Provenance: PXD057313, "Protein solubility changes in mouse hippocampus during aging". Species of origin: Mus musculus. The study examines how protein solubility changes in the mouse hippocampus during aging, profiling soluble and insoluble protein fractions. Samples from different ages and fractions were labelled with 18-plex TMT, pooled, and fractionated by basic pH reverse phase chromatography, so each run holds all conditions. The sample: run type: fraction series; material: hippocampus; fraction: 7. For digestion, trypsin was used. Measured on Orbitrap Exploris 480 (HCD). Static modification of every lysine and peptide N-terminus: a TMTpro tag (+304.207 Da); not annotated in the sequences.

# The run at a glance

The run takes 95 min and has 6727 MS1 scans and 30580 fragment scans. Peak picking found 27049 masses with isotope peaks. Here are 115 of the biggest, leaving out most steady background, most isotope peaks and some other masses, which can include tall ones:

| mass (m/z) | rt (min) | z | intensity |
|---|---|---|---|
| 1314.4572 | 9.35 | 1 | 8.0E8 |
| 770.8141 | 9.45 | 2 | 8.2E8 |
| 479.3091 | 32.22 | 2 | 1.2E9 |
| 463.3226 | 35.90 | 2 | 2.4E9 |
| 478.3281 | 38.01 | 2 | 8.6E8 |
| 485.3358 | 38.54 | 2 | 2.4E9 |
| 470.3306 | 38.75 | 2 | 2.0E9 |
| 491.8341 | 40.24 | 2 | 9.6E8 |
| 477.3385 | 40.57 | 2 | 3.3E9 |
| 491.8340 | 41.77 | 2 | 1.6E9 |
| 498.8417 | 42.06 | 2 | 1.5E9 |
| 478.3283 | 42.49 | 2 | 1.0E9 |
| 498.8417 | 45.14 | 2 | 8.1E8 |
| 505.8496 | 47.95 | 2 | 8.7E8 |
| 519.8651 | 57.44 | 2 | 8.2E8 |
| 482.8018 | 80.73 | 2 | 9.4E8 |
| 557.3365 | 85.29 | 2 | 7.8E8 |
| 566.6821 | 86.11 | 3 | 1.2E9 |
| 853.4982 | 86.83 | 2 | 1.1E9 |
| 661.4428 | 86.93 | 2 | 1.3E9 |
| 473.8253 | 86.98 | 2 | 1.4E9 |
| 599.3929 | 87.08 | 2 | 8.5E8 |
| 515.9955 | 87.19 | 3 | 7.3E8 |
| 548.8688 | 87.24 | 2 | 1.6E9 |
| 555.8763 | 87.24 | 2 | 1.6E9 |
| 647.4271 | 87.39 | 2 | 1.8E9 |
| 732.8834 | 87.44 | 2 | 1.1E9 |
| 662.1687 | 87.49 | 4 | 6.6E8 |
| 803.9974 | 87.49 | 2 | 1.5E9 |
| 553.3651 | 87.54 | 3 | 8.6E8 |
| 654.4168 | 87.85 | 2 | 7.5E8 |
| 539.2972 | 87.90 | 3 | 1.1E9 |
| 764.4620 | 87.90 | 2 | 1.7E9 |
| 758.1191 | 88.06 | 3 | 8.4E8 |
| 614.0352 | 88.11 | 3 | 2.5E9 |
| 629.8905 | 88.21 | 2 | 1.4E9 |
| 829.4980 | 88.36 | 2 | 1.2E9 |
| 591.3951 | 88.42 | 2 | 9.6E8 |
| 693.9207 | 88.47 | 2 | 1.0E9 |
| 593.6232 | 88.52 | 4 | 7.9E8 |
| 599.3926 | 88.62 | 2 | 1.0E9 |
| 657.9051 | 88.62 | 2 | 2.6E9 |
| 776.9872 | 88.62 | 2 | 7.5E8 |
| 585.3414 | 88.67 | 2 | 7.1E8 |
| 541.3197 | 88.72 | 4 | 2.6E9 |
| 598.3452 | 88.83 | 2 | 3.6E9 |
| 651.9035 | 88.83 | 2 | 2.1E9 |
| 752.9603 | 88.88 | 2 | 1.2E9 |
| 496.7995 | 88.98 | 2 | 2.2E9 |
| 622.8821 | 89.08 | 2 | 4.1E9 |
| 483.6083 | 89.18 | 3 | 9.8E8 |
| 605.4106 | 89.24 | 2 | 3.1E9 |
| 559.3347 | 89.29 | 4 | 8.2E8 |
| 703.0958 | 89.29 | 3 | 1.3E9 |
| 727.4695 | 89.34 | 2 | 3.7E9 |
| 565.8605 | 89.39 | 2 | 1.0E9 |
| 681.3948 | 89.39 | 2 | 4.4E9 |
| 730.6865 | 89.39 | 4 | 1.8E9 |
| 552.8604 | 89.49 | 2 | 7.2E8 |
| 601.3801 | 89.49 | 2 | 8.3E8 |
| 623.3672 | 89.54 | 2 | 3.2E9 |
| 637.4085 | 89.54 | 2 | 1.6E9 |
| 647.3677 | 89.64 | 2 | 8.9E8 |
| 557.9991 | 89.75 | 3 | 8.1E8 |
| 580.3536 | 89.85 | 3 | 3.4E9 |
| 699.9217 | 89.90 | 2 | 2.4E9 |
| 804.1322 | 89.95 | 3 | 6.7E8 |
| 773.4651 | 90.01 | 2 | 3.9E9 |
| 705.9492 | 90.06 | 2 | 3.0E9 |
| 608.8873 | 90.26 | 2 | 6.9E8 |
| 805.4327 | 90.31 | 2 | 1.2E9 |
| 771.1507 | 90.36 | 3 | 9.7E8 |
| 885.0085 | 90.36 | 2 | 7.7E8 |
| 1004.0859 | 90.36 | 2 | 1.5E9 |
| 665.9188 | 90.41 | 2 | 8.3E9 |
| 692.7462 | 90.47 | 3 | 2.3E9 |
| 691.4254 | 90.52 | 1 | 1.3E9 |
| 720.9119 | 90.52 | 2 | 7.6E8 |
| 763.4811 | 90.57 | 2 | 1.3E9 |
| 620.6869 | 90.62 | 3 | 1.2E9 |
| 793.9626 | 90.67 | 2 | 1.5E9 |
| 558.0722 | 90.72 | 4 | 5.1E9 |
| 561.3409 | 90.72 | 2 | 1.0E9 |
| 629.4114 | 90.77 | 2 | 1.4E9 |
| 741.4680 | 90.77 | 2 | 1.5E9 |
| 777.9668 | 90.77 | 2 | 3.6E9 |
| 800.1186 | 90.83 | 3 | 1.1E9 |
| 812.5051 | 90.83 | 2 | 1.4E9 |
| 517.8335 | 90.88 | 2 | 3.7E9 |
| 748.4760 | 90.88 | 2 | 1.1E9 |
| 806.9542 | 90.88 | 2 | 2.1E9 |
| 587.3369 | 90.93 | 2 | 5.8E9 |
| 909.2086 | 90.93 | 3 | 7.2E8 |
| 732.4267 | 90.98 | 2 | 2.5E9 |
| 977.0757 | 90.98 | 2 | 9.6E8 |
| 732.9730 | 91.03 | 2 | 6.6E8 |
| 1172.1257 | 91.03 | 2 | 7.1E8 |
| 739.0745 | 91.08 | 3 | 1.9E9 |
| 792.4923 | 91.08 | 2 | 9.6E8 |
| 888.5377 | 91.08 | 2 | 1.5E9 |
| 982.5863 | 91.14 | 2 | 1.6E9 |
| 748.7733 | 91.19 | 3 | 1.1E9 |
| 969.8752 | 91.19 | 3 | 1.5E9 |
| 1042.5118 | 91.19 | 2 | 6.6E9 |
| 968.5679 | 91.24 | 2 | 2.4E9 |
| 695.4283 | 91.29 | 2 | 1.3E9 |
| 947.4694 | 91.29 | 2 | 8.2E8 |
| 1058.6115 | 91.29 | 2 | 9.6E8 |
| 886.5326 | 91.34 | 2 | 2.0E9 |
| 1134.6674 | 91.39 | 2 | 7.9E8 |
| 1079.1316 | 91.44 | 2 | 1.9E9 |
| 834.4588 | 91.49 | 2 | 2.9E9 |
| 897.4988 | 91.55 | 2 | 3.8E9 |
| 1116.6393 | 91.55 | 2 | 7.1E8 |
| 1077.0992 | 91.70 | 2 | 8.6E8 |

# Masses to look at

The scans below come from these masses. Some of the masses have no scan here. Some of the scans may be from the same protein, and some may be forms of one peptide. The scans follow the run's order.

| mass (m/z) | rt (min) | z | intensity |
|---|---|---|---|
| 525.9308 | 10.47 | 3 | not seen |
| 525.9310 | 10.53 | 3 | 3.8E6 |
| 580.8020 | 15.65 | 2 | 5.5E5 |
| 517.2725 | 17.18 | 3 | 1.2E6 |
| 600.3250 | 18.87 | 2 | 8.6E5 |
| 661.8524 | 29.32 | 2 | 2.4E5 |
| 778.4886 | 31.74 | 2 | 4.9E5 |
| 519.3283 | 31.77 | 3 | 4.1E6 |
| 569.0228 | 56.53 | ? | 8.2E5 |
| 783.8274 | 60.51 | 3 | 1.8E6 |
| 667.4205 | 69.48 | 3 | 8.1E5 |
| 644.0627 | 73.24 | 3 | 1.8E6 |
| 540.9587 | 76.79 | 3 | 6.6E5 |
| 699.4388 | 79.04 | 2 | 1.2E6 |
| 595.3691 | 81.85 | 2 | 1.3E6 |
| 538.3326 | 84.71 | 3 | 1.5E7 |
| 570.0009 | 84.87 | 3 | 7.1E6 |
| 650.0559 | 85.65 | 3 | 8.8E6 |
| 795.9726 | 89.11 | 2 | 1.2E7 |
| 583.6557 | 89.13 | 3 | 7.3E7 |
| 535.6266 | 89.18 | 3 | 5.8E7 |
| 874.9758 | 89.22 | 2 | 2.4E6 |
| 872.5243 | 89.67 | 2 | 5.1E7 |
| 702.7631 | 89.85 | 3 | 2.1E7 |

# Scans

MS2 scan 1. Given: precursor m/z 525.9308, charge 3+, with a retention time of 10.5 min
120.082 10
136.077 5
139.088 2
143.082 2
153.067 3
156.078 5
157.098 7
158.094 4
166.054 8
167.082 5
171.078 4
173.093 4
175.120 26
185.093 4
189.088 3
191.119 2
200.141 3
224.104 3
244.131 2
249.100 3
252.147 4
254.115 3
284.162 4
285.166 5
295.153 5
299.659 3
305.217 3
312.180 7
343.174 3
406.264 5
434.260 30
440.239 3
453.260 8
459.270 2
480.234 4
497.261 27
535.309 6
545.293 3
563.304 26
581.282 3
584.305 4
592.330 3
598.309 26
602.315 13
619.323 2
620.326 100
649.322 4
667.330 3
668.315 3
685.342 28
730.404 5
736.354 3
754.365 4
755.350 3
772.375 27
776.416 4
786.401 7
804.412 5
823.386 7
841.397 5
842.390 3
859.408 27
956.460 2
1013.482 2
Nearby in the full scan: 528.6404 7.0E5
Assigned peaks: {"175.120": "y1", "312.180": "y2", "440.239": "y3", "497.261": "y4", "598.309": "y5", "299.659": "y5^2+", "685.342": "y6", "343.174": "y6^2+", "772.375": "y7", "859.408": "y8", "956.460": "y9", "1013.482": "y10", "434.260": "b1", "563.304": "b2", "620.326": "b3", "804.412": "b5", "158.094": "y1-NH3", "295.153": "y2-NH3", "480.234": "y4-NH3", "581.282": "y5-NH3", "667.330": "y6-H2O", "668.315": "y6-NH3", "754.365": "y7-H2O", "755.350": "y7-NH3", "841.397": "y8-H2O", "545.293": "b2-H2O", "602.315": "b3-H2O", "786.401": "b5-H2O", "406.264": "a1", "535.309": "a2", "592.330": "a3", "776.416": "a5", "157.098": "int. PS-CO", "167.082": "int. PS-H2O", "171.078": "int. ST-H2O", "185.093": "int. PS", "189.088": "int. ST", "305.217": "cleaved tag"}
First choice: EEGPSSSTGQHR (prob. 0.99)
Source protein: Pre-mRNA-processing factor 40 homolog B (Prpf40b, Q80W14)

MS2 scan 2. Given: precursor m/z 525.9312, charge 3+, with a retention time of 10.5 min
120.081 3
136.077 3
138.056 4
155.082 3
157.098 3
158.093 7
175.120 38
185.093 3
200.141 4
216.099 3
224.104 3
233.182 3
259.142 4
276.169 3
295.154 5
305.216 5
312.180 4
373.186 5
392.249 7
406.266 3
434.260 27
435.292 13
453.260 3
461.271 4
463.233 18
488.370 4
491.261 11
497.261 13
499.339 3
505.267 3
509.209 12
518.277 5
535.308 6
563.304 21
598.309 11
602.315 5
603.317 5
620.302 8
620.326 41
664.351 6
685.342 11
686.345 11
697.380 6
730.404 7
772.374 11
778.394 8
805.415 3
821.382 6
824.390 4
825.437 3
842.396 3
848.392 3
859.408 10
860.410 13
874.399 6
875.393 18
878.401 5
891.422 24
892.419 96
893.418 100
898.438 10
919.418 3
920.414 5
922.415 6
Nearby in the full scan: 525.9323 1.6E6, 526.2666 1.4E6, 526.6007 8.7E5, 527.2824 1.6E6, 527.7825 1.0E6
Same precursor as scan 1 and at about the same time. Recurring here: that scan's b3, y1, y2, y4, y5, y6, y7 and y8.
Assigned peaks: {"175.120": "y1", "312.180": "y2", "497.261": "y4", "598.309": "y5", "685.342": "y6", "772.374": "y7", "859.408": "y8", "434.260": "b1", "563.304": "b2", "620.326": "b3", "158.093": "y1-NH3", "295.154": "y2-NH3", "602.315": "b3-H2O", "406.266": "a1", "535.308": "a2", "305.216": "cleaved tag"}
First choice: EEGPSSSTGQHR (prob. 0.99)
Source protein: Pre-mRNA-processing factor 40 homolog B (Prpf40b, Q80W14)

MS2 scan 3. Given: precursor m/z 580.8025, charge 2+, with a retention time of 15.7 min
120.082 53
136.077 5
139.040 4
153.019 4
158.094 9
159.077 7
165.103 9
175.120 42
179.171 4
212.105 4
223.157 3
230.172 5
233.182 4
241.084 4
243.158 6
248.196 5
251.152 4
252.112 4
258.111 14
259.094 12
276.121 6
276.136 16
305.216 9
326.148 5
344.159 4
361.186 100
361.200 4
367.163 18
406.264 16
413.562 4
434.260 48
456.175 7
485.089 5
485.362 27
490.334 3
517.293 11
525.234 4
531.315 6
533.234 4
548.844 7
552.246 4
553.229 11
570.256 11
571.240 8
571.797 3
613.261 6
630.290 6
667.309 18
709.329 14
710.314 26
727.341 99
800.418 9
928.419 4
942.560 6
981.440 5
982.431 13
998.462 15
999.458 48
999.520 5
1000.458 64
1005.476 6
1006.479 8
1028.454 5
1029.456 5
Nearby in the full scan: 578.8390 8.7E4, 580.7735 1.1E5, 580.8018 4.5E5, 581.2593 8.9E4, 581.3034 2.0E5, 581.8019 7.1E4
Assigned peaks: {"175.120": "y1", "361.186": "y3", "533.234": "y5", "630.290": "y6", "727.341": "y7", "434.260": "b1", "531.315": "b2", "800.418": "b5", "158.094": "y1-NH3", "344.159": "y3-NH3", "613.261": "y6-NH3", "709.329": "y7-H2O", "710.314": "y7-NH3", "406.264": "a1", "571.797": "prec-H2O^2+", "367.163": "int. PPGD", "456.175": "int. PGDGE", "553.229": "int. PPGDGE", "305.216": "cleaved tag"}
First choice: EPPGDGER (prob. 0.95)
Source protein: Immunoglobulin-like domain-containing receptor 2 (Ildr2, B5TVM2)

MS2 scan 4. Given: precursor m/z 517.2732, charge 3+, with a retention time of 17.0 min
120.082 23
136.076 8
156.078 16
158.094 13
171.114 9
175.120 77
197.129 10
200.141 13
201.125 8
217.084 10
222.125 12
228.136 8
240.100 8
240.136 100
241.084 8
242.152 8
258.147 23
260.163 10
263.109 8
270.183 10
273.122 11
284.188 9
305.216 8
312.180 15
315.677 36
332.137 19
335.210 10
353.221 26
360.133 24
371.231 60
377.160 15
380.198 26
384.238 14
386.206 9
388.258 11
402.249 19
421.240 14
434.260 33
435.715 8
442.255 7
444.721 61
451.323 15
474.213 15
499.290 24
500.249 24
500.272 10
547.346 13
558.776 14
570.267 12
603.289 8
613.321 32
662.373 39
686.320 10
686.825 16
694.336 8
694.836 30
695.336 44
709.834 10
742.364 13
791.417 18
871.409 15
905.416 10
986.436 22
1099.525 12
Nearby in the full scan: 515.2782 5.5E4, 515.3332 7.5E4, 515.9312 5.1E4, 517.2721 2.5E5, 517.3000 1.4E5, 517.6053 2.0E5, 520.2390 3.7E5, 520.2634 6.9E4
Assigned peaks: {"175.120": "y1", "315.677": "y5^2+", "380.198": "y6^2+", "444.721": "y7^2+", "558.776": "y9^2+", "434.260": "b1", "547.346": "b2", "662.373": "b3", "791.417": "b4", "158.094": "y1-NH3", "442.255": "y3-NH3", "613.321": "y5-NH3", "742.364": "y6-NH3", "871.409": "y7-NH3", "435.715": "y7-H2O^2+", "986.436": "y8-NH3", "1099.525": "y9-NH3", "305.216": "cleaved tag"}
First choice: ELDEEGNQRR (prob. 0.99)
Source protein: Rho-associated protein kinase 1 (Rock1, P70335)

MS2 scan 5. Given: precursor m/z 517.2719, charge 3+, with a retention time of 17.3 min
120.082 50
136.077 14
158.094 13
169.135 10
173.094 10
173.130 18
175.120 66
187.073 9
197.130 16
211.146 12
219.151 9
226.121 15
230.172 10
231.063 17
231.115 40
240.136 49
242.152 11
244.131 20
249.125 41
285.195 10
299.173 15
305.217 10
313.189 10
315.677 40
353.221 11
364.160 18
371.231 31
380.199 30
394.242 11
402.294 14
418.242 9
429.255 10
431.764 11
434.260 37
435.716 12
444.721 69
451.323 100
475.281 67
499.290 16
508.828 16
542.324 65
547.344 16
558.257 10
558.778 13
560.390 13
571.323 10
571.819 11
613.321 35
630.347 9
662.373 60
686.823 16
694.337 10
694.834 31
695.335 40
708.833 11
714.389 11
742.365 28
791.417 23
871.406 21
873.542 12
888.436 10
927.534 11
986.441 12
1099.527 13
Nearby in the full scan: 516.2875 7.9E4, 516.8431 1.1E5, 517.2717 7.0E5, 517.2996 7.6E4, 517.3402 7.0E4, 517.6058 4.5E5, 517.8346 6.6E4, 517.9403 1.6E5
Same precursor as scan 4 and at about the same time. Shared peaks include scan 4's b2, b3, b4, y1, y5^2+, y6^2+, y7^2+ and y9^2+.
Assigned peaks: {"175.120": "y1", "630.347": "y5", "315.677": "y5^2+", "380.199": "y6^2+", "888.436": "y7", "444.721": "y7^2+", "558.778": "y9^2+", "434.260": "b1", "547.344": "b2", "662.373": "b3", "791.417": "b4", "158.094": "y1-NH3", "613.321": "y5-NH3", "742.365": "y6-NH3", "871.406": "y7-NH3", "435.716": "y7-H2O^2+", "986.441": "y8-NH3", "1099.527": "y9-NH3", "305.217": "cleaved tag"}
First choice: ELDEEGNQRR (prob. 0.99)
Source protein: Rho-associated protein kinase 1 (Rock1, P70335)

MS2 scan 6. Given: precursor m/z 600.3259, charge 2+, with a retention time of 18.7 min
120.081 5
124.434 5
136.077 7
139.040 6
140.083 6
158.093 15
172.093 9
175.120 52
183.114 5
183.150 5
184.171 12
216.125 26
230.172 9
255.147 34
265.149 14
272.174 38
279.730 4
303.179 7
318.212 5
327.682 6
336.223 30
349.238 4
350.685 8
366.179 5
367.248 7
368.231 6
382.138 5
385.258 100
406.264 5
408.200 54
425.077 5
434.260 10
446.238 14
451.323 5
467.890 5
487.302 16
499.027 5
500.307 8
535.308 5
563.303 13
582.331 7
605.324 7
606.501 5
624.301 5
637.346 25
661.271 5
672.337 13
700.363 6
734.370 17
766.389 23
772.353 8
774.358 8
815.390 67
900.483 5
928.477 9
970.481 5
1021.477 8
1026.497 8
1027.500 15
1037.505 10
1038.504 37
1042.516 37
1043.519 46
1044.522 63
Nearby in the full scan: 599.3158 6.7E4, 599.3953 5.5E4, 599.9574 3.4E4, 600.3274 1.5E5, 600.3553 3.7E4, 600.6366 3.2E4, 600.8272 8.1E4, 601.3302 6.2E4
Assigned peaks: {"175.120": "y1", "272.174": "y2", "385.258": "y3", "637.346": "y5", "766.389": "y6", "434.260": "b1", "563.303": "b2", "700.363": "b3", "815.390": "b4", "408.200": "b4^2+", "928.477": "b5", "158.093": "y1-NH3", "255.147": "y2-NH3", "367.248": "y3-H2O", "368.231": "y3-NH3", "406.264": "a1", "535.308": "a2", "900.483": "a5", "366.179": "int. HDI", "382.138": "int. EHD"}
First choice: EEHDIPR (prob. 0.95)
Source protein: Inorganic pyrophosphatase 2, mitochondrial (Ppa2, Q91VM9)

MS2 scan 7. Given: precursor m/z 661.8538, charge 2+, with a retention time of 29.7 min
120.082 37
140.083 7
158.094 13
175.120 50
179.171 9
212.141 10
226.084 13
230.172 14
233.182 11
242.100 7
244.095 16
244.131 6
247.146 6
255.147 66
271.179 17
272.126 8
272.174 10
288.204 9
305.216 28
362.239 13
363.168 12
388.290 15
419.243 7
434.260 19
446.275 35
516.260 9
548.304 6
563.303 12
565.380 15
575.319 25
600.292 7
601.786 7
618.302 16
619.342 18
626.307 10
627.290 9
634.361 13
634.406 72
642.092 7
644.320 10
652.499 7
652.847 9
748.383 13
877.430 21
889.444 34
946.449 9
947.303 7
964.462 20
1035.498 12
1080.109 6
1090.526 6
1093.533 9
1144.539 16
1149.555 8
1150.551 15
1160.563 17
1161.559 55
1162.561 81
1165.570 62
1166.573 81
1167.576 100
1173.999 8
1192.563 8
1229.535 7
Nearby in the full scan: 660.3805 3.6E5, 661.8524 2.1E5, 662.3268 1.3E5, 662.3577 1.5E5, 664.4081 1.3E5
Assigned peaks: {"175.120": "y1", "288.204": "y2", "446.275": "y4", "575.319": "y5", "889.444": "y9", "434.260": "b1", "548.304": "b3", "619.342": "b4", "748.383": "b5", "877.430": "b6", "964.462": "b7", "1035.498": "b8", "158.094": "y1-NH3", "271.179": "y2-NH3", "946.449": "b7-H2O", "652.847": "prec-H2O^2+", "305.216": "cleaved tag"}
First choice: EGGAEESAIR (prob. 0.99)
Source protein: SEC24 homolog C, COPII coat complex component (Sec24c, G3X972)

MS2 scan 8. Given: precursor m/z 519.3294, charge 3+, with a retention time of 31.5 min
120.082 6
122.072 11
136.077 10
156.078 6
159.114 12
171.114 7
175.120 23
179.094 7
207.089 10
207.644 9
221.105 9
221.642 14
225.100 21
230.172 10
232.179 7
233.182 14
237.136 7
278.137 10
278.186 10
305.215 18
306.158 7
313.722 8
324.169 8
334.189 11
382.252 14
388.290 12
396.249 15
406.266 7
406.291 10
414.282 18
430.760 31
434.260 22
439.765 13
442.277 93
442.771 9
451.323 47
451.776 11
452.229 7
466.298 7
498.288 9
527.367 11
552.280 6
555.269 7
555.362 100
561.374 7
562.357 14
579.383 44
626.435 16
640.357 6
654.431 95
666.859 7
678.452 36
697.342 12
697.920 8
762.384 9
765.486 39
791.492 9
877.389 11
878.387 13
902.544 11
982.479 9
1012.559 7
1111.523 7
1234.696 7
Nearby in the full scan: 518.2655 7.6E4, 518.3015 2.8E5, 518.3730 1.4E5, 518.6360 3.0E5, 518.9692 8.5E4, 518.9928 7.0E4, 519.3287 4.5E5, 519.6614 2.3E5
Assigned peaks: {"451.323": "y1", "579.383": "y2", "678.452": "y3", "765.486": "y4", "902.544": "y5", "451.776": "y5^2+", "442.277": "b1", "221.642": "b1^2+", "555.362": "b2", "278.186": "b2^2+", "654.431": "b3", "791.492": "b4", "396.249": "b4^2+", "439.765": "b5^2+", "561.374": "y2-H2O", "562.357": "y2-NH3", "442.771": "y5-H2O^2+", "430.760": "b5-H2O^2+", "414.282": "a1", "527.367": "a2", "626.435": "a3", "207.089": "int. HS-H2O", "225.100": "int. HS", "237.136": "int. VH", "306.158": "int. VHS-H2O", "324.169": "int. VHS", "452.229": "int. HSVQ", "305.215": "cleaved tag"}
First choice: HLVHSVQK (prob. 0.99)
Source protein: Disks large-associated protein 1 (Dlgap1, Q9D415) (or a close relative)

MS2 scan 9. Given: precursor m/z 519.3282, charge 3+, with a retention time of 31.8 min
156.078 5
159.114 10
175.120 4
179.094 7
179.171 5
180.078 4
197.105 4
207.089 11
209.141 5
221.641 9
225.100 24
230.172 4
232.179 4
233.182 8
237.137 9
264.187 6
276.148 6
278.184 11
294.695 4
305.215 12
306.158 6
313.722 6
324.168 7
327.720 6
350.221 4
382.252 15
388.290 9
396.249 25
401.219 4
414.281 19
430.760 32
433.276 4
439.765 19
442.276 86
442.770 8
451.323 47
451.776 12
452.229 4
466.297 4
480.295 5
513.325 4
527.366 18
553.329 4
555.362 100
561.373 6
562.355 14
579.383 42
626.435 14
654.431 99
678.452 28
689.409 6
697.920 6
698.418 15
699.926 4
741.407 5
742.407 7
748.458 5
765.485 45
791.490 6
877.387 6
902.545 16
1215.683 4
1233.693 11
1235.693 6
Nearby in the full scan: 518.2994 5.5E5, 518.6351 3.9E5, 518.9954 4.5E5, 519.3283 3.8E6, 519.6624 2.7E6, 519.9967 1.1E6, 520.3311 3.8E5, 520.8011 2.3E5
The same precursor as scan 8 and at about the same time. Recurring here: that scan's b4^2+, b5^2+, y1, y2, y3, y4, y5 and y5^2+.
Assigned peaks: {"451.323": "y1", "579.383": "y2", "678.452": "y3", "765.485": "y4", "902.545": "y5", "451.776": "y5^2+", "442.276": "b1", "221.641": "b1^2+", "555.362": "b2", "278.184": "b2^2+", "654.431": "b3", "327.720": "b3^2+", "791.490": "b4", "396.249": "b4^2+", "439.765": "b5^2+", "553.329": "b7^2+", "561.373": "y2-H2O", "562.355": "y2-NH3", "748.458": "y4-NH3", "442.770": "y5-H2O^2+", "430.760": "b5-H2O^2+", "480.295": "b6-H2O^2+", "414.281": "a1", "527.366": "a2", "626.435": "a3", "513.325": "prec-H2O^3+", "197.105": "int. HS-CO", "207.089": "int. HS-H2O", "209.141": "int. VH-CO", "225.100": "int. HS", "237.137": "int. VH", "306.158": "int. VHS-H2O", "324.168": "int. VHS", "350.221": "int. LVH", "452.229": "int. HSVQ", "305.215": "cleaved tag"}
First choice: HLVHSVQK (prob. 0.99)
Source protein: Disks large-associated protein 1 (Dlgap1, Q9D415) (or a close relative)

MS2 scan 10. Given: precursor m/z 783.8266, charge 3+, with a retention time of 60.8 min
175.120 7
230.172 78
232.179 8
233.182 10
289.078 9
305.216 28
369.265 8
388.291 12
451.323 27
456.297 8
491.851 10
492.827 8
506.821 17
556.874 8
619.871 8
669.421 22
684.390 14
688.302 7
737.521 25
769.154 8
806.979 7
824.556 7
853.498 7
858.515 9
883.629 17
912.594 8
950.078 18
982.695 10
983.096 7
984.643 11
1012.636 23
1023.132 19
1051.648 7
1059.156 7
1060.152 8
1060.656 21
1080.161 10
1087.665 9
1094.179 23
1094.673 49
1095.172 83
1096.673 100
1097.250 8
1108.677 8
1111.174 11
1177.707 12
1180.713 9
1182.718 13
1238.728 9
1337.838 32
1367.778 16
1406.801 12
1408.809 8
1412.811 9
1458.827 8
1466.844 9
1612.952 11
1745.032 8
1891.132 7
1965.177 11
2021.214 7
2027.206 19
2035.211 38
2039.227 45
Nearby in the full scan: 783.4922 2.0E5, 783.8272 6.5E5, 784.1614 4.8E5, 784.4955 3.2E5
Assigned peaks: {"451.323": "y1", "883.629": "y2", "982.695": "y3", "491.851": "y3^2+", "1337.838": "y6", "669.421": "y6^2+", "1612.952": "y9", "806.979": "y9^2+", "737.521": "b1", "369.265": "b1^2+", "824.556": "b2", "456.297": "b3^2+", "1012.636": "b4", "506.821": "b4^2+", "1238.728": "b6", "619.871": "b6^2+", "1367.778": "b7", "684.390": "b7^2+", "1466.844": "b8", "950.078": "b9^2+", "984.643": "a4", "305.216": "cleaved tag"}
First choice: KSSTPEEVKK (prob. 0.99)
Source protein: Cofilin-1 (Cfl1, P18760)

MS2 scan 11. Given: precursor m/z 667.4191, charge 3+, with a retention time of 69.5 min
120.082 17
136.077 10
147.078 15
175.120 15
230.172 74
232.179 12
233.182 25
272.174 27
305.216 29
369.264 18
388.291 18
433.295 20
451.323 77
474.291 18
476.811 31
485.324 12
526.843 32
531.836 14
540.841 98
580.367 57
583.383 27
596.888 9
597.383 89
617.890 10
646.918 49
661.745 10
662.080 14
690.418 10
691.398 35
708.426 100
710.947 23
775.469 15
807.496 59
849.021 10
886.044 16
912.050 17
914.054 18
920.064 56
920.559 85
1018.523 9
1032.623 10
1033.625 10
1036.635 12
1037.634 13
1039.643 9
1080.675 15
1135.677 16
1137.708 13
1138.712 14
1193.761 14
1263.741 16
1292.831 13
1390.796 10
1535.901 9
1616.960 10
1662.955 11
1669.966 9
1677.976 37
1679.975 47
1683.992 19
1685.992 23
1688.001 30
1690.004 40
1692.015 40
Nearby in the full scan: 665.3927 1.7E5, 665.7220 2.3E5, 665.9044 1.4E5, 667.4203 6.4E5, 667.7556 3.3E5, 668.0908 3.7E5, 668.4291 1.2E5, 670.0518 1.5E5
Assigned peaks: {"451.323": "y1", "580.367": "y2", "708.426": "y3", "807.496": "y4", "1135.677": "y7", "1263.741": "y8", "369.264": "b1^2+", "433.295": "b2^2+", "476.811": "b3^2+", "1080.675": "b4", "540.841": "b4^2+", "1193.761": "b5", "597.383": "b5^2+", "1292.831": "b6", "646.918": "b6^2+", "710.947": "b7^2+", "775.469": "b8^2+", "690.418": "y3-H2O", "691.398": "y3-NH3", "531.836": "b4-H2O^2+", "661.745": "prec-NH3^3+", "305.216": "cleaved tag", "662.080": "prec-NH3^3+ isotope"}
First choice: KQSQLVQEK (prob. 0.99)
Source protein: Alpha-taxilin (Txlna, Q6PAM1)

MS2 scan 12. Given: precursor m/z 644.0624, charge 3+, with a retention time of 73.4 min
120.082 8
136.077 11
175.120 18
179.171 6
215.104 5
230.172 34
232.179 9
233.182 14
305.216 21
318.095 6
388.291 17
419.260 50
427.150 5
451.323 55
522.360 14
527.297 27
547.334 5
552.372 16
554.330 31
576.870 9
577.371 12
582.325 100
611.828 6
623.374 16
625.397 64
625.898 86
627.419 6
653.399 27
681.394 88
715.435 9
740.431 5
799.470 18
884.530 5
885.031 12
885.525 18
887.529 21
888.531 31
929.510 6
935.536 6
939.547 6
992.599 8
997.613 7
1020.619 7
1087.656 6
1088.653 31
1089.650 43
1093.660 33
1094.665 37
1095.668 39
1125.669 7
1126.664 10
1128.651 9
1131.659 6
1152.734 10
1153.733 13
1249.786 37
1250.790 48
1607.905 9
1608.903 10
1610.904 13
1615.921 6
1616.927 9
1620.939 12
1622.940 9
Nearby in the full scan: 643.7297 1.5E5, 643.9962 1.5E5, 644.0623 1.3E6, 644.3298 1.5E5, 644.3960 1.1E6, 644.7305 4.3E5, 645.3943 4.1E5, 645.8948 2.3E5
Assigned peaks: {"451.323": "y1", "623.374": "y3", "1152.734": "y5", "576.870": "y5^2+", "1249.786": "y6", "625.397": "y6^2+", "419.260": "b1", "582.325": "b2", "681.394": "b3", "740.431": "b8^2+", "554.330": "a2", "653.399": "a3", "627.419": "int. PPK", "799.470": "int. PPKGD", "136.077": "imm. Y", "305.216": "cleaved tag", "577.371": "y5^2+ isotope", "625.898": "y6^2+ isotope", "1153.733": "y5 isotope", "1250.790": "y6 isotope"}
First choice: NYVPPKGDK (prob. 0.99)
Source protein: High mobility group protein B2 (Hmgb2, P30681)

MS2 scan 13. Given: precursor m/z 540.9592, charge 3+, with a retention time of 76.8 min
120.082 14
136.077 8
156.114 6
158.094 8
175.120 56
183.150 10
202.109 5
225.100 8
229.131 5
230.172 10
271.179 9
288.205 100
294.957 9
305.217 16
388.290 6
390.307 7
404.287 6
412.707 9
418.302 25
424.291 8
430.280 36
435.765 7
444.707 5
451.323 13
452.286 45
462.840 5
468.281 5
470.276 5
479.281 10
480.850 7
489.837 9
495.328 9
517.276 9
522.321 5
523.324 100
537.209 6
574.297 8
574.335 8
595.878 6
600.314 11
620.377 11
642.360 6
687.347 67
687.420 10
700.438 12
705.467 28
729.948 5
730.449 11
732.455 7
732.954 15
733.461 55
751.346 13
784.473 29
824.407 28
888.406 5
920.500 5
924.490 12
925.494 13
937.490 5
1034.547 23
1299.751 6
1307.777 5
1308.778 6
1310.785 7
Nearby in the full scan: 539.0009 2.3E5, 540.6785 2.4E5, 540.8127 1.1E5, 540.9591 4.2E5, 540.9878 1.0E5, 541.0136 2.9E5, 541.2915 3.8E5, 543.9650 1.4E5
Assigned peaks: {"175.120": "y1", "288.205": "y2", "517.276": "y4", "751.346": "y6", "888.406": "y7", "444.707": "y7^2+", "452.286": "b1", "523.324": "b2", "620.377": "b3", "733.461": "b4", "435.765": "b5^2+", "479.281": "b6^2+", "158.094": "y1-NH3", "271.179": "y2-NH3", "600.314": "y5-CH4SO", "687.347": "y6-CH4SO", "824.407": "y7-CH4SO", "412.707": "y7-CH4SO^2+", "937.490": "y8-CH4SO", "1034.547": "y9-CH4SO", "470.276": "b6-H2O^2+", "424.291": "a1", "495.328": "a2", "705.467": "a4", "225.100": "int. HS", "120.082": "imm. F", "305.217": "cleaved tag"}
First choice: FAPLHSM[+15.9949]NDLR (prob. 0.99)
Source protein: Ubiquinone biosynthesis O-methyltransferase, mitochondrial (Coq3, Q8BMS4)

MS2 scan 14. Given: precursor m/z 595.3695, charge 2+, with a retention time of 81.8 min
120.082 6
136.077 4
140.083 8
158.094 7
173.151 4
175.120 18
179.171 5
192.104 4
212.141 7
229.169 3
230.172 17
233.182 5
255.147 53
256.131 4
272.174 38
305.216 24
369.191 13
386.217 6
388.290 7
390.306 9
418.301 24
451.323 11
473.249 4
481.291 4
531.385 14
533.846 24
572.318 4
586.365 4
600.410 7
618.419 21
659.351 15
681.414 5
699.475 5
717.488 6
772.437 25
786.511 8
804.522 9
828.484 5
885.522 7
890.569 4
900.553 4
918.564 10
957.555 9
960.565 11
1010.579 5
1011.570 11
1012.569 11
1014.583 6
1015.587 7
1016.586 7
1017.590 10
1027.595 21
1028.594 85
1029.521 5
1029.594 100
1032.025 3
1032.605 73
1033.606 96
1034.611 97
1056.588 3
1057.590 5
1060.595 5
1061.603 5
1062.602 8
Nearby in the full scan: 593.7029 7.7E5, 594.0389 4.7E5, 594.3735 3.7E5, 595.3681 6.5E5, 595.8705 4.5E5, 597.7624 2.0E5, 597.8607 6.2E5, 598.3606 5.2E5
Assigned peaks: {"175.120": "y1", "272.174": "y2", "386.217": "y3", "473.249": "y4", "572.318": "y5", "772.437": "y7", "418.301": "b1", "618.419": "b3", "717.488": "b4", "804.522": "b5", "918.564": "b6", "158.094": "y1-NH3", "255.147": "y2-NH3", "369.191": "y3-NH3", "600.410": "b3-H2O", "699.475": "b4-H2O", "786.511": "b5-H2O", "900.553": "b6-H2O", "390.306": "a1", "890.569": "a6", "586.365": "prec-H2O^2+", "305.216": "cleaved tag"}
First choice: LTVVSNPR (prob. 0.50); or LTVVSPNR (prob. 0.25)
Two adjacent residues could be the other way round.

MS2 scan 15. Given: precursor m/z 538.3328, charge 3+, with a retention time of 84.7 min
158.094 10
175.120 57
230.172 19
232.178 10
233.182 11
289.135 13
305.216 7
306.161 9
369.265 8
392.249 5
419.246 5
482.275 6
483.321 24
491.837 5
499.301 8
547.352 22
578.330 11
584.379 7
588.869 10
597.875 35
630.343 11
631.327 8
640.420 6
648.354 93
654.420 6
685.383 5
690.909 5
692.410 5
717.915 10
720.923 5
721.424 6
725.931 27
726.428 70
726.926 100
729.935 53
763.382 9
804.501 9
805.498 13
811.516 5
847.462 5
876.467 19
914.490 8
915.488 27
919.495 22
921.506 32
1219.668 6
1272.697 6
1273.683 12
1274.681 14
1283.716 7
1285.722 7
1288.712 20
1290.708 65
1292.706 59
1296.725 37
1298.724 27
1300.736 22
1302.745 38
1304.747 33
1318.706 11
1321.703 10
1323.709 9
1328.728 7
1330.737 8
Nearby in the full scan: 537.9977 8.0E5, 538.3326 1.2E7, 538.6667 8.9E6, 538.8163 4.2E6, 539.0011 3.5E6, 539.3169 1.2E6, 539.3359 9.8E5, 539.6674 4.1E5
Assigned peaks: {"175.120": "y1", "306.161": "y2", "419.246": "y3", "648.354": "y5", "763.382": "y6", "876.467": "y7", "369.265": "b1^2+", "483.321": "b3^2+", "547.352": "b4^2+", "597.875": "b5^2+", "654.420": "b6^2+", "158.094": "y1-NH3", "289.135": "y2-NH3", "630.343": "y5-H2O", "631.327": "y5-NH3", "588.869": "b5-H2O^2+", "305.216": "cleaved tag"}
First choice: KLDQTIMR (prob. 0.99)
Source protein: SWI/SNF-related matrix-associated actin-dependent regulator of chromatin subfamily D member 1 (Smarcd1, Q61466) (or a close relative)

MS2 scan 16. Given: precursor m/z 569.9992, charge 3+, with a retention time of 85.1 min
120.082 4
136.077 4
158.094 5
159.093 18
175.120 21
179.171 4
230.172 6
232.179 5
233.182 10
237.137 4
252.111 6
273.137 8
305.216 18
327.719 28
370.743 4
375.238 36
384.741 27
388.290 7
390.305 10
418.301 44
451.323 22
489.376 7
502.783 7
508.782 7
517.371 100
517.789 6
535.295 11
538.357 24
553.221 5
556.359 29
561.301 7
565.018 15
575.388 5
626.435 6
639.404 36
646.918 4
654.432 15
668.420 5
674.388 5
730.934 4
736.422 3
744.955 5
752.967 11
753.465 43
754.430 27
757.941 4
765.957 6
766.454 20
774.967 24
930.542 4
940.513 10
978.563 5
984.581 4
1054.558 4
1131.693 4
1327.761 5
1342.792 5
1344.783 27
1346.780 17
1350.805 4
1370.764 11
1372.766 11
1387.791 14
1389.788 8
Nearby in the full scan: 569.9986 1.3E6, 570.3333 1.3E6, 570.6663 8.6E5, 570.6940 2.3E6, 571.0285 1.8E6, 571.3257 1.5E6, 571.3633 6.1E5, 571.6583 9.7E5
Assigned peaks: {"451.323": "y1", "538.357": "y2", "639.404": "y3", "754.430": "y4", "940.513": "y5", "1054.558": "y6", "418.301": "b1", "517.371": "b2", "654.432": "b3", "327.719": "b3^2+", "384.741": "b4^2+", "535.295": "b6^2+", "736.422": "y4-H2O", "390.305": "a1", "489.376": "a2", "626.435": "a3", "237.137": "int. VH", "252.111": "int. HN", "553.221": "int. HNWD", "159.093": "imm. W", "305.216": "cleaved tag"}
First choice: IVHNWDTSK (prob. 0.99)
Source protein: Pleckstrin homology domain-containing family M member 3 (Plekhm3, Q8BM47)

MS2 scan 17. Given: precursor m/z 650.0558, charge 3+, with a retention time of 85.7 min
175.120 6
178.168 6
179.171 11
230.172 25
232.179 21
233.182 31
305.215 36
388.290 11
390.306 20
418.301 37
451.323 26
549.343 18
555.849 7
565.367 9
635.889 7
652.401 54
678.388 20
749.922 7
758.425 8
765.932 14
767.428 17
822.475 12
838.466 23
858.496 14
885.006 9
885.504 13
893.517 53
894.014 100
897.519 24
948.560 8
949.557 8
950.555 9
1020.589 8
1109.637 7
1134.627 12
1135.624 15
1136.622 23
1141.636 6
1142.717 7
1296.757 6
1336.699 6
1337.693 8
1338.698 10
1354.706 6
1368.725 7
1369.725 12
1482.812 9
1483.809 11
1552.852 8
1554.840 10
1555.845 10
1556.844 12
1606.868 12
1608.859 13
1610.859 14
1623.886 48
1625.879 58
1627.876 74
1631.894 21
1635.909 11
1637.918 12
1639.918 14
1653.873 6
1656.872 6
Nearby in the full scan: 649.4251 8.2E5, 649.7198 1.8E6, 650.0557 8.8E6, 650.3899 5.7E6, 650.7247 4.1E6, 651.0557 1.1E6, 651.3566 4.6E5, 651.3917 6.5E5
Assigned peaks: {"451.323": "y1", "565.367": "y2", "652.401": "y3", "767.428": "y4", "838.466": "y5", "635.889": "y6^2+", "765.932": "y8^2+", "418.301": "b1", "549.343": "b2", "678.388": "b3", "555.849": "b4^2+", "1296.757": "b6", "390.306": "a1", "305.215": "cleaved tag"}
First choice: IMEKADSNK (prob. 0.99)
Source protein: Synaptosomal-associated protein 25 (Snap25, P60879)

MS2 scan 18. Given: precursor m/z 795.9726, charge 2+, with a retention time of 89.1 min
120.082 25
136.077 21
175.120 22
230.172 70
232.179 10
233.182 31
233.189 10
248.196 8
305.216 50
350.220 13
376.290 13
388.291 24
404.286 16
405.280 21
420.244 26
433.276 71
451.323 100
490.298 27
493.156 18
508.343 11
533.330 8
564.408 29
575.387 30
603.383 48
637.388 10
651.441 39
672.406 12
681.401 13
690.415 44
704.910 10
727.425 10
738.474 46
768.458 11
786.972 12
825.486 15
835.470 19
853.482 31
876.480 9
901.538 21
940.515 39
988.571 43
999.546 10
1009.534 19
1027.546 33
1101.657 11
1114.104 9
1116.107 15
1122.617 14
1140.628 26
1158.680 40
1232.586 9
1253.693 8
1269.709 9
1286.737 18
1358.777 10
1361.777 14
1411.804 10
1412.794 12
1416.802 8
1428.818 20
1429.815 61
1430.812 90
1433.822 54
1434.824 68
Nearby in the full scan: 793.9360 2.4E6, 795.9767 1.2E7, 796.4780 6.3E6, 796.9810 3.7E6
Assigned peaks: {"451.323": "y1", "564.408": "y2", "651.441": "y3", "738.474": "y4", "901.538": "y5", "988.571": "y6", "1101.657": "y7", "1158.680": "y8", "433.276": "b1", "490.298": "b2", "603.383": "b3", "690.415": "b4", "853.482": "b5", "940.515": "b6", "1027.546": "b7", "1140.628": "b8", "672.406": "b4-H2O", "835.470": "b5-H2O", "1009.534": "b7-H2O", "1122.617": "b8-H2O", "405.280": "a1", "575.387": "a3", "825.486": "a5", "999.546": "a7", "786.972": "prec-H2O^2+", "136.077": "imm. Y", "305.216": "cleaved tag"}
First choice: QGLSYSSLK (prob. 0.90)
Source protein: Interleukin-1 receptor accessory protein (Il1rap, Q61730)

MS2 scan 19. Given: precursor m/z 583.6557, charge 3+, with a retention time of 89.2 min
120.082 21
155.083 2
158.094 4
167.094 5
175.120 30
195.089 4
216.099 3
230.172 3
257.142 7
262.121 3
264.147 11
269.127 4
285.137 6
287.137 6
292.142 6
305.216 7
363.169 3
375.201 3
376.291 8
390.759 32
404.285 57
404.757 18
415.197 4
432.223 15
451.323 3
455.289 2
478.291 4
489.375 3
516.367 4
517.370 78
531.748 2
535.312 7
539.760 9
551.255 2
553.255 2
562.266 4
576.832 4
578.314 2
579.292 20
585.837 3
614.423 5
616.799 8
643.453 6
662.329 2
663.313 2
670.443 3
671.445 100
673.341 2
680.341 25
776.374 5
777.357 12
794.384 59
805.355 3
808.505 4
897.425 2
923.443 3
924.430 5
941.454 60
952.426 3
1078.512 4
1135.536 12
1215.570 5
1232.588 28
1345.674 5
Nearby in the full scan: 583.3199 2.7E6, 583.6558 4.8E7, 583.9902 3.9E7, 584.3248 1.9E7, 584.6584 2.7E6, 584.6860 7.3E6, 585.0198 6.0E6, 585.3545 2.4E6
Assigned peaks: {"175.120": "y1", "375.201": "y3", "432.223": "y4", "579.292": "y5", "680.341": "y6", "794.384": "y7", "941.454": "y8", "1078.512": "y9", "539.760": "y9^2+", "1135.536": "y10", "1232.588": "y11", "616.799": "y11^2+", "1345.674": "y12", "673.341": "y12^2+", "404.285": "b1", "517.370": "b2", "614.423": "b3", "671.445": "b4", "808.505": "b5", "404.757": "b5^2+", "478.291": "b6^2+", "535.312": "b7^2+", "585.837": "b8^2+", "158.094": "y1-NH3", "287.137": "y2-NH3", "415.197": "y4-NH3", "562.266": "y5-NH3", "662.329": "y6-H2O", "663.313": "y6-NH3", "776.374": "y7-H2O", "777.357": "y7-NH3", "923.443": "y8-H2O", "924.430": "y8-NH3", "1215.570": "y11-NH3", "576.832": "b8-H2O^2+", "376.291": "a1", "489.375": "a2", "643.453": "a4", "155.083": "int. PG", "167.094": "int. GH-CO", "195.089": "int. GH", "216.099": "int. NT", "257.142": "int. HF-CO", "262.121": "int. FN", "285.137": "int. HF", "292.142": "int. PGH", "363.169": "int. FNT", "553.255": "int. PGHFN", "120.082": "imm. F", "305.216": "cleaved tag"}
First choice: VLPGHFNTFGAER (prob. 0.99)
Source protein: Acyl-coenzyme A thioesterase MBLAC2 (Mblac2, Q8BL86)

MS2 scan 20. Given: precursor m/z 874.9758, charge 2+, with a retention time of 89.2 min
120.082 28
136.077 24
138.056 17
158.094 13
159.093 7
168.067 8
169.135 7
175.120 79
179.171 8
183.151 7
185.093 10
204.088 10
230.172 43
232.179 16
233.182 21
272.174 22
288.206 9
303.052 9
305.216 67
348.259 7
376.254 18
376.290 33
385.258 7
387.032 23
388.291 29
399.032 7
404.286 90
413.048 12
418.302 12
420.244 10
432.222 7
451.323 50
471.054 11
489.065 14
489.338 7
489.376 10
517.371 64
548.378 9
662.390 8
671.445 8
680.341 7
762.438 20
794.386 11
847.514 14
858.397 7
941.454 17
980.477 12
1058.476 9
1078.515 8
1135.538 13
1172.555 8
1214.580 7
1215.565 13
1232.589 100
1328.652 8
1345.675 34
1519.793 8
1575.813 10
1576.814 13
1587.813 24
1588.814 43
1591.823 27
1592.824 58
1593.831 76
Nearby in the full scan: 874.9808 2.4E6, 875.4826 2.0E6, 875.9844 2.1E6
The same neutral mass as scan 19, at another charge and at about the same time. Recurring here: that scan's y4, y6, y7, y8, y9, y10, y11 and y12.
Assigned peaks: {"175.120": "y1", "432.222": "y4", "680.341": "y6", "794.386": "y7", "941.454": "y8", "1078.515": "y9", "1135.538": "y10", "1232.589": "y11", "1345.675": "y12", "404.286": "b1", "517.371": "b2", "671.445": "b4", "158.094": "y1-NH3", "1214.580": "y11-H2O", "1215.565": "y11-NH3", "1328.652": "y12-NH3", "376.290": "a1", "489.376": "a2", "120.082": "imm. F", "305.216": "cleaved tag"}
First choice: VLPGHFNTFGAER (prob. 0.90)
Source protein: Acyl-coenzyme A thioesterase MBLAC2 (Mblac2, Q8BL86)

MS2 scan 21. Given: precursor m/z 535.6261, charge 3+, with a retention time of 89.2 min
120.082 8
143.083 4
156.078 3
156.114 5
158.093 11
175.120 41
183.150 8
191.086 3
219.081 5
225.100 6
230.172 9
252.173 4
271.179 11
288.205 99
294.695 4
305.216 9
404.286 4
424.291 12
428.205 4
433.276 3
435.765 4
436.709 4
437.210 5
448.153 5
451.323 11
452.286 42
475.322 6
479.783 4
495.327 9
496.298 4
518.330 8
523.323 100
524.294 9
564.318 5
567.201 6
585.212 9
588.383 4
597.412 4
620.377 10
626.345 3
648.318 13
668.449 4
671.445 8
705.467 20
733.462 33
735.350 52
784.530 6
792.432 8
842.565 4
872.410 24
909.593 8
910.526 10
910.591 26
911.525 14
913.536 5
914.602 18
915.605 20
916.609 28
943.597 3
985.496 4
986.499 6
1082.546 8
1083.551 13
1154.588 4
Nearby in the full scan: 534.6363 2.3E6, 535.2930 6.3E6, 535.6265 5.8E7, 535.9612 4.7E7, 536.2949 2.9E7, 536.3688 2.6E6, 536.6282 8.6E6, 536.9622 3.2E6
Against scan 13, the neutral mass is about 16.00 Da lighter. Shared peaks include that scan's b1, b2, b3, b4, b5^2+, y1 and y2. Moved by the same mass, divided by the ion's charge: that scan's y6 to 735.350, y7 to 872.410, y7^2+ to 436.709.
Assigned peaks: {"175.120": "y1", "288.205": "y2", "648.318": "y5", "735.350": "y6", "872.410": "y7", "436.709": "y7^2+", "985.496": "y8", "1082.546": "y9", "452.286": "b1", "523.323": "b2", "620.377": "b3", "733.462": "b4", "435.765": "b5^2+", "158.093": "y1-NH3", "271.179": "y2-NH3", "424.291": "a1", "495.327": "a2", "705.467": "a4", "191.086": "int. SM-CO", "219.081": "int. SM", "225.100": "int. HS", "448.153": "int. SMND", "120.082": "imm. F", "305.216": "cleaved tag"}
First choice: FAPLHSMNDLR (prob. 0.99)
Source protein: Ubiquinone biosynthesis O-methyltransferase, mitochondrial (Coq3, Q8BMS4)

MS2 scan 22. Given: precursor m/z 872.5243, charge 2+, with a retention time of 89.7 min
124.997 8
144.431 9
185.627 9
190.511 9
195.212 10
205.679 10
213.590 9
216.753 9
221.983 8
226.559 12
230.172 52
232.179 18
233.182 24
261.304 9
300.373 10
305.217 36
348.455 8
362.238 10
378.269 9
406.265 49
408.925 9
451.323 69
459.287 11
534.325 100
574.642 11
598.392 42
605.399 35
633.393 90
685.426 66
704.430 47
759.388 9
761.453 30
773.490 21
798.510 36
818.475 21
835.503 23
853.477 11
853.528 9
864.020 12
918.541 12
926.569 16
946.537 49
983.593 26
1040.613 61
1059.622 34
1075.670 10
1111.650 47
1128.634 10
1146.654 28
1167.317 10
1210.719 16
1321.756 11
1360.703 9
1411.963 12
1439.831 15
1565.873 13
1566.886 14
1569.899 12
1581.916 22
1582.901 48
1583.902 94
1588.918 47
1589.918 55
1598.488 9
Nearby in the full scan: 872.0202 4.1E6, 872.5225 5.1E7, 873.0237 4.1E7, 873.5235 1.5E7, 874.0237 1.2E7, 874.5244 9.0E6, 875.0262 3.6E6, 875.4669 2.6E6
Assigned peaks: {"451.323": "y1", "598.392": "y2", "685.426": "y3", "798.510": "y4", "926.569": "y5", "983.593": "y6", "1040.613": "y7", "1111.650": "y8", "1210.719": "y9", "406.265": "b1", "534.325": "b2", "633.393": "b3", "704.430": "b4", "761.453": "b5", "818.475": "b6", "946.537": "b7", "1059.622": "b8", "1146.654": "b9", "1321.756": "y10-NH3", "1128.634": "b9-H2O", "378.269": "a1", "605.399": "a3", "918.541": "a7", "305.217": "cleaved tag"}
First choice: TQVAGGQLSFK (prob. 0.99)
Source protein: Ran GTPase-activating protein 1 (Rangap1, P46061)

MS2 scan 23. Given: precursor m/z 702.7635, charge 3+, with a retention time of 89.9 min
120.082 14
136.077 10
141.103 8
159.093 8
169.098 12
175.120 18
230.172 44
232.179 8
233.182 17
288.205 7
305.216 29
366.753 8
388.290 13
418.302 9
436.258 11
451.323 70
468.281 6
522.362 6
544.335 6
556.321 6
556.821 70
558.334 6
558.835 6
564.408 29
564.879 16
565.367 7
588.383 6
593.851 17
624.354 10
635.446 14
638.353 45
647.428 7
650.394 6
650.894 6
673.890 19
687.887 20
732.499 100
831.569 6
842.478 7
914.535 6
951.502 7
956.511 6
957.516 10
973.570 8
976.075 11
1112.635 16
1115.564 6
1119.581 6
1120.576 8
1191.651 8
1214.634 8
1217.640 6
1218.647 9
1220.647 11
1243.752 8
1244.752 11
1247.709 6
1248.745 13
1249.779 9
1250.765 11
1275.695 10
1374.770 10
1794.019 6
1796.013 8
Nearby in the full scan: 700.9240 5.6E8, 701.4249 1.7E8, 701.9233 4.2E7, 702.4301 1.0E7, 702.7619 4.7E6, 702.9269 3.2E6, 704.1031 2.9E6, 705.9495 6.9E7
Assigned peaks: {"451.323": "y1", "564.408": "y2", "635.446": "y3", "732.499": "y4", "366.753": "y4^2+", "831.569": "y5", "436.258": "b1", "1112.635": "b4", "556.821": "b4^2+", "1275.695": "b5", "638.353": "b5^2+", "1374.770": "b6", "687.887": "b6^2+", "1247.709": "a5", "141.103": "int. PA-CO", "169.098": "int. PA", "136.077": "imm. Y", "305.216": "cleaved tag"}
First choice: MKEDYVPALK (prob. 0.90)
Source protein: Superkiller complex protein 3 (Skic3, F8VPK0)

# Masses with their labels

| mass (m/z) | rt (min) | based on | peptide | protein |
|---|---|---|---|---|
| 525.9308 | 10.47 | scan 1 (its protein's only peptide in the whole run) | EEGPSSSTGQHR | Prpf40b (rests on one peptide) |
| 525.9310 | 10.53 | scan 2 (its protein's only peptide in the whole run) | EEGPSSSTGQHR | Prpf40b (rests on one peptide) |
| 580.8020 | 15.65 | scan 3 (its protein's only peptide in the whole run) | EPPGDGER | Ildr2 (rests on one peptide) |
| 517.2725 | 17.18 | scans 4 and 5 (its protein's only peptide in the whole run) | ELDEEGNQRR | Rock1 (rests on one peptide) |
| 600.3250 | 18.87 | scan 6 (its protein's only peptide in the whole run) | EEHDIPR | Ppa2 (rests on one peptide) |
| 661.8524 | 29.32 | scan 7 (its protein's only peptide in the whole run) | EGGAEESAIR | Sec24c (rests on one peptide) |
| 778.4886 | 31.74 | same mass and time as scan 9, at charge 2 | HLVHSVQK | Dlgap1 (or a close relative) |
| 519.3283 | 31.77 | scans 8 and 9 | HLVHSVQK | Dlgap1 (or a close relative) |
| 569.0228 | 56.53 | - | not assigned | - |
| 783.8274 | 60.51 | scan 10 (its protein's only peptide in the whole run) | KSSTPEEVKK | Cfl1 (rests on one peptide) |
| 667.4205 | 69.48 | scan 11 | KQSQLVQEK | Txlna |
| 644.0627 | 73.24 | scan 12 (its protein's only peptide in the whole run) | NYVPPKGDK | Hmgb2 (rests on one peptide) |
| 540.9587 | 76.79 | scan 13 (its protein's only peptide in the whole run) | FAPLHSM[+15.9949]NDLR | Coq3 (rests on one peptide) |
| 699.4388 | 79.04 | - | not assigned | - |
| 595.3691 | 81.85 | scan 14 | LTVVSNPR (uncertain) | - |
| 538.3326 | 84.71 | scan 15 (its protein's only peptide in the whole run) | KLDQTIMR | Smarcd1 (or a close relative) (rests on one peptide) |
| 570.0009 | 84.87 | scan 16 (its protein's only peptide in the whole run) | IVHNWDTSK | Plekhm3 (rests on one peptide) |
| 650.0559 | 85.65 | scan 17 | IMEKADSNK | Snap25 |
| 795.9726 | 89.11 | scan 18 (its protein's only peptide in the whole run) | QGLSYSSLK | Il1rap (rests on one peptide) |
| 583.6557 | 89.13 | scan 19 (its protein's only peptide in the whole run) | VLPGHFNTFGAER | Mblac2 (rests on one peptide) |
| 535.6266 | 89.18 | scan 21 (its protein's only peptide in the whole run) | FAPLHSMNDLR | Coq3 (rests on one peptide) |
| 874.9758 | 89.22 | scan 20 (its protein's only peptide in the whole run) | VLPGHFNTFGAER | Mblac2 (rests on one peptide) |
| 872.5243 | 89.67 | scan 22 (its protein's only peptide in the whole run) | TQVAGGQLSFK | Rangap1 (rests on one peptide) |
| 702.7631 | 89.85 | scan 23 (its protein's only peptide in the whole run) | MKEDYVPALK | Skic3 (rests on one peptide) |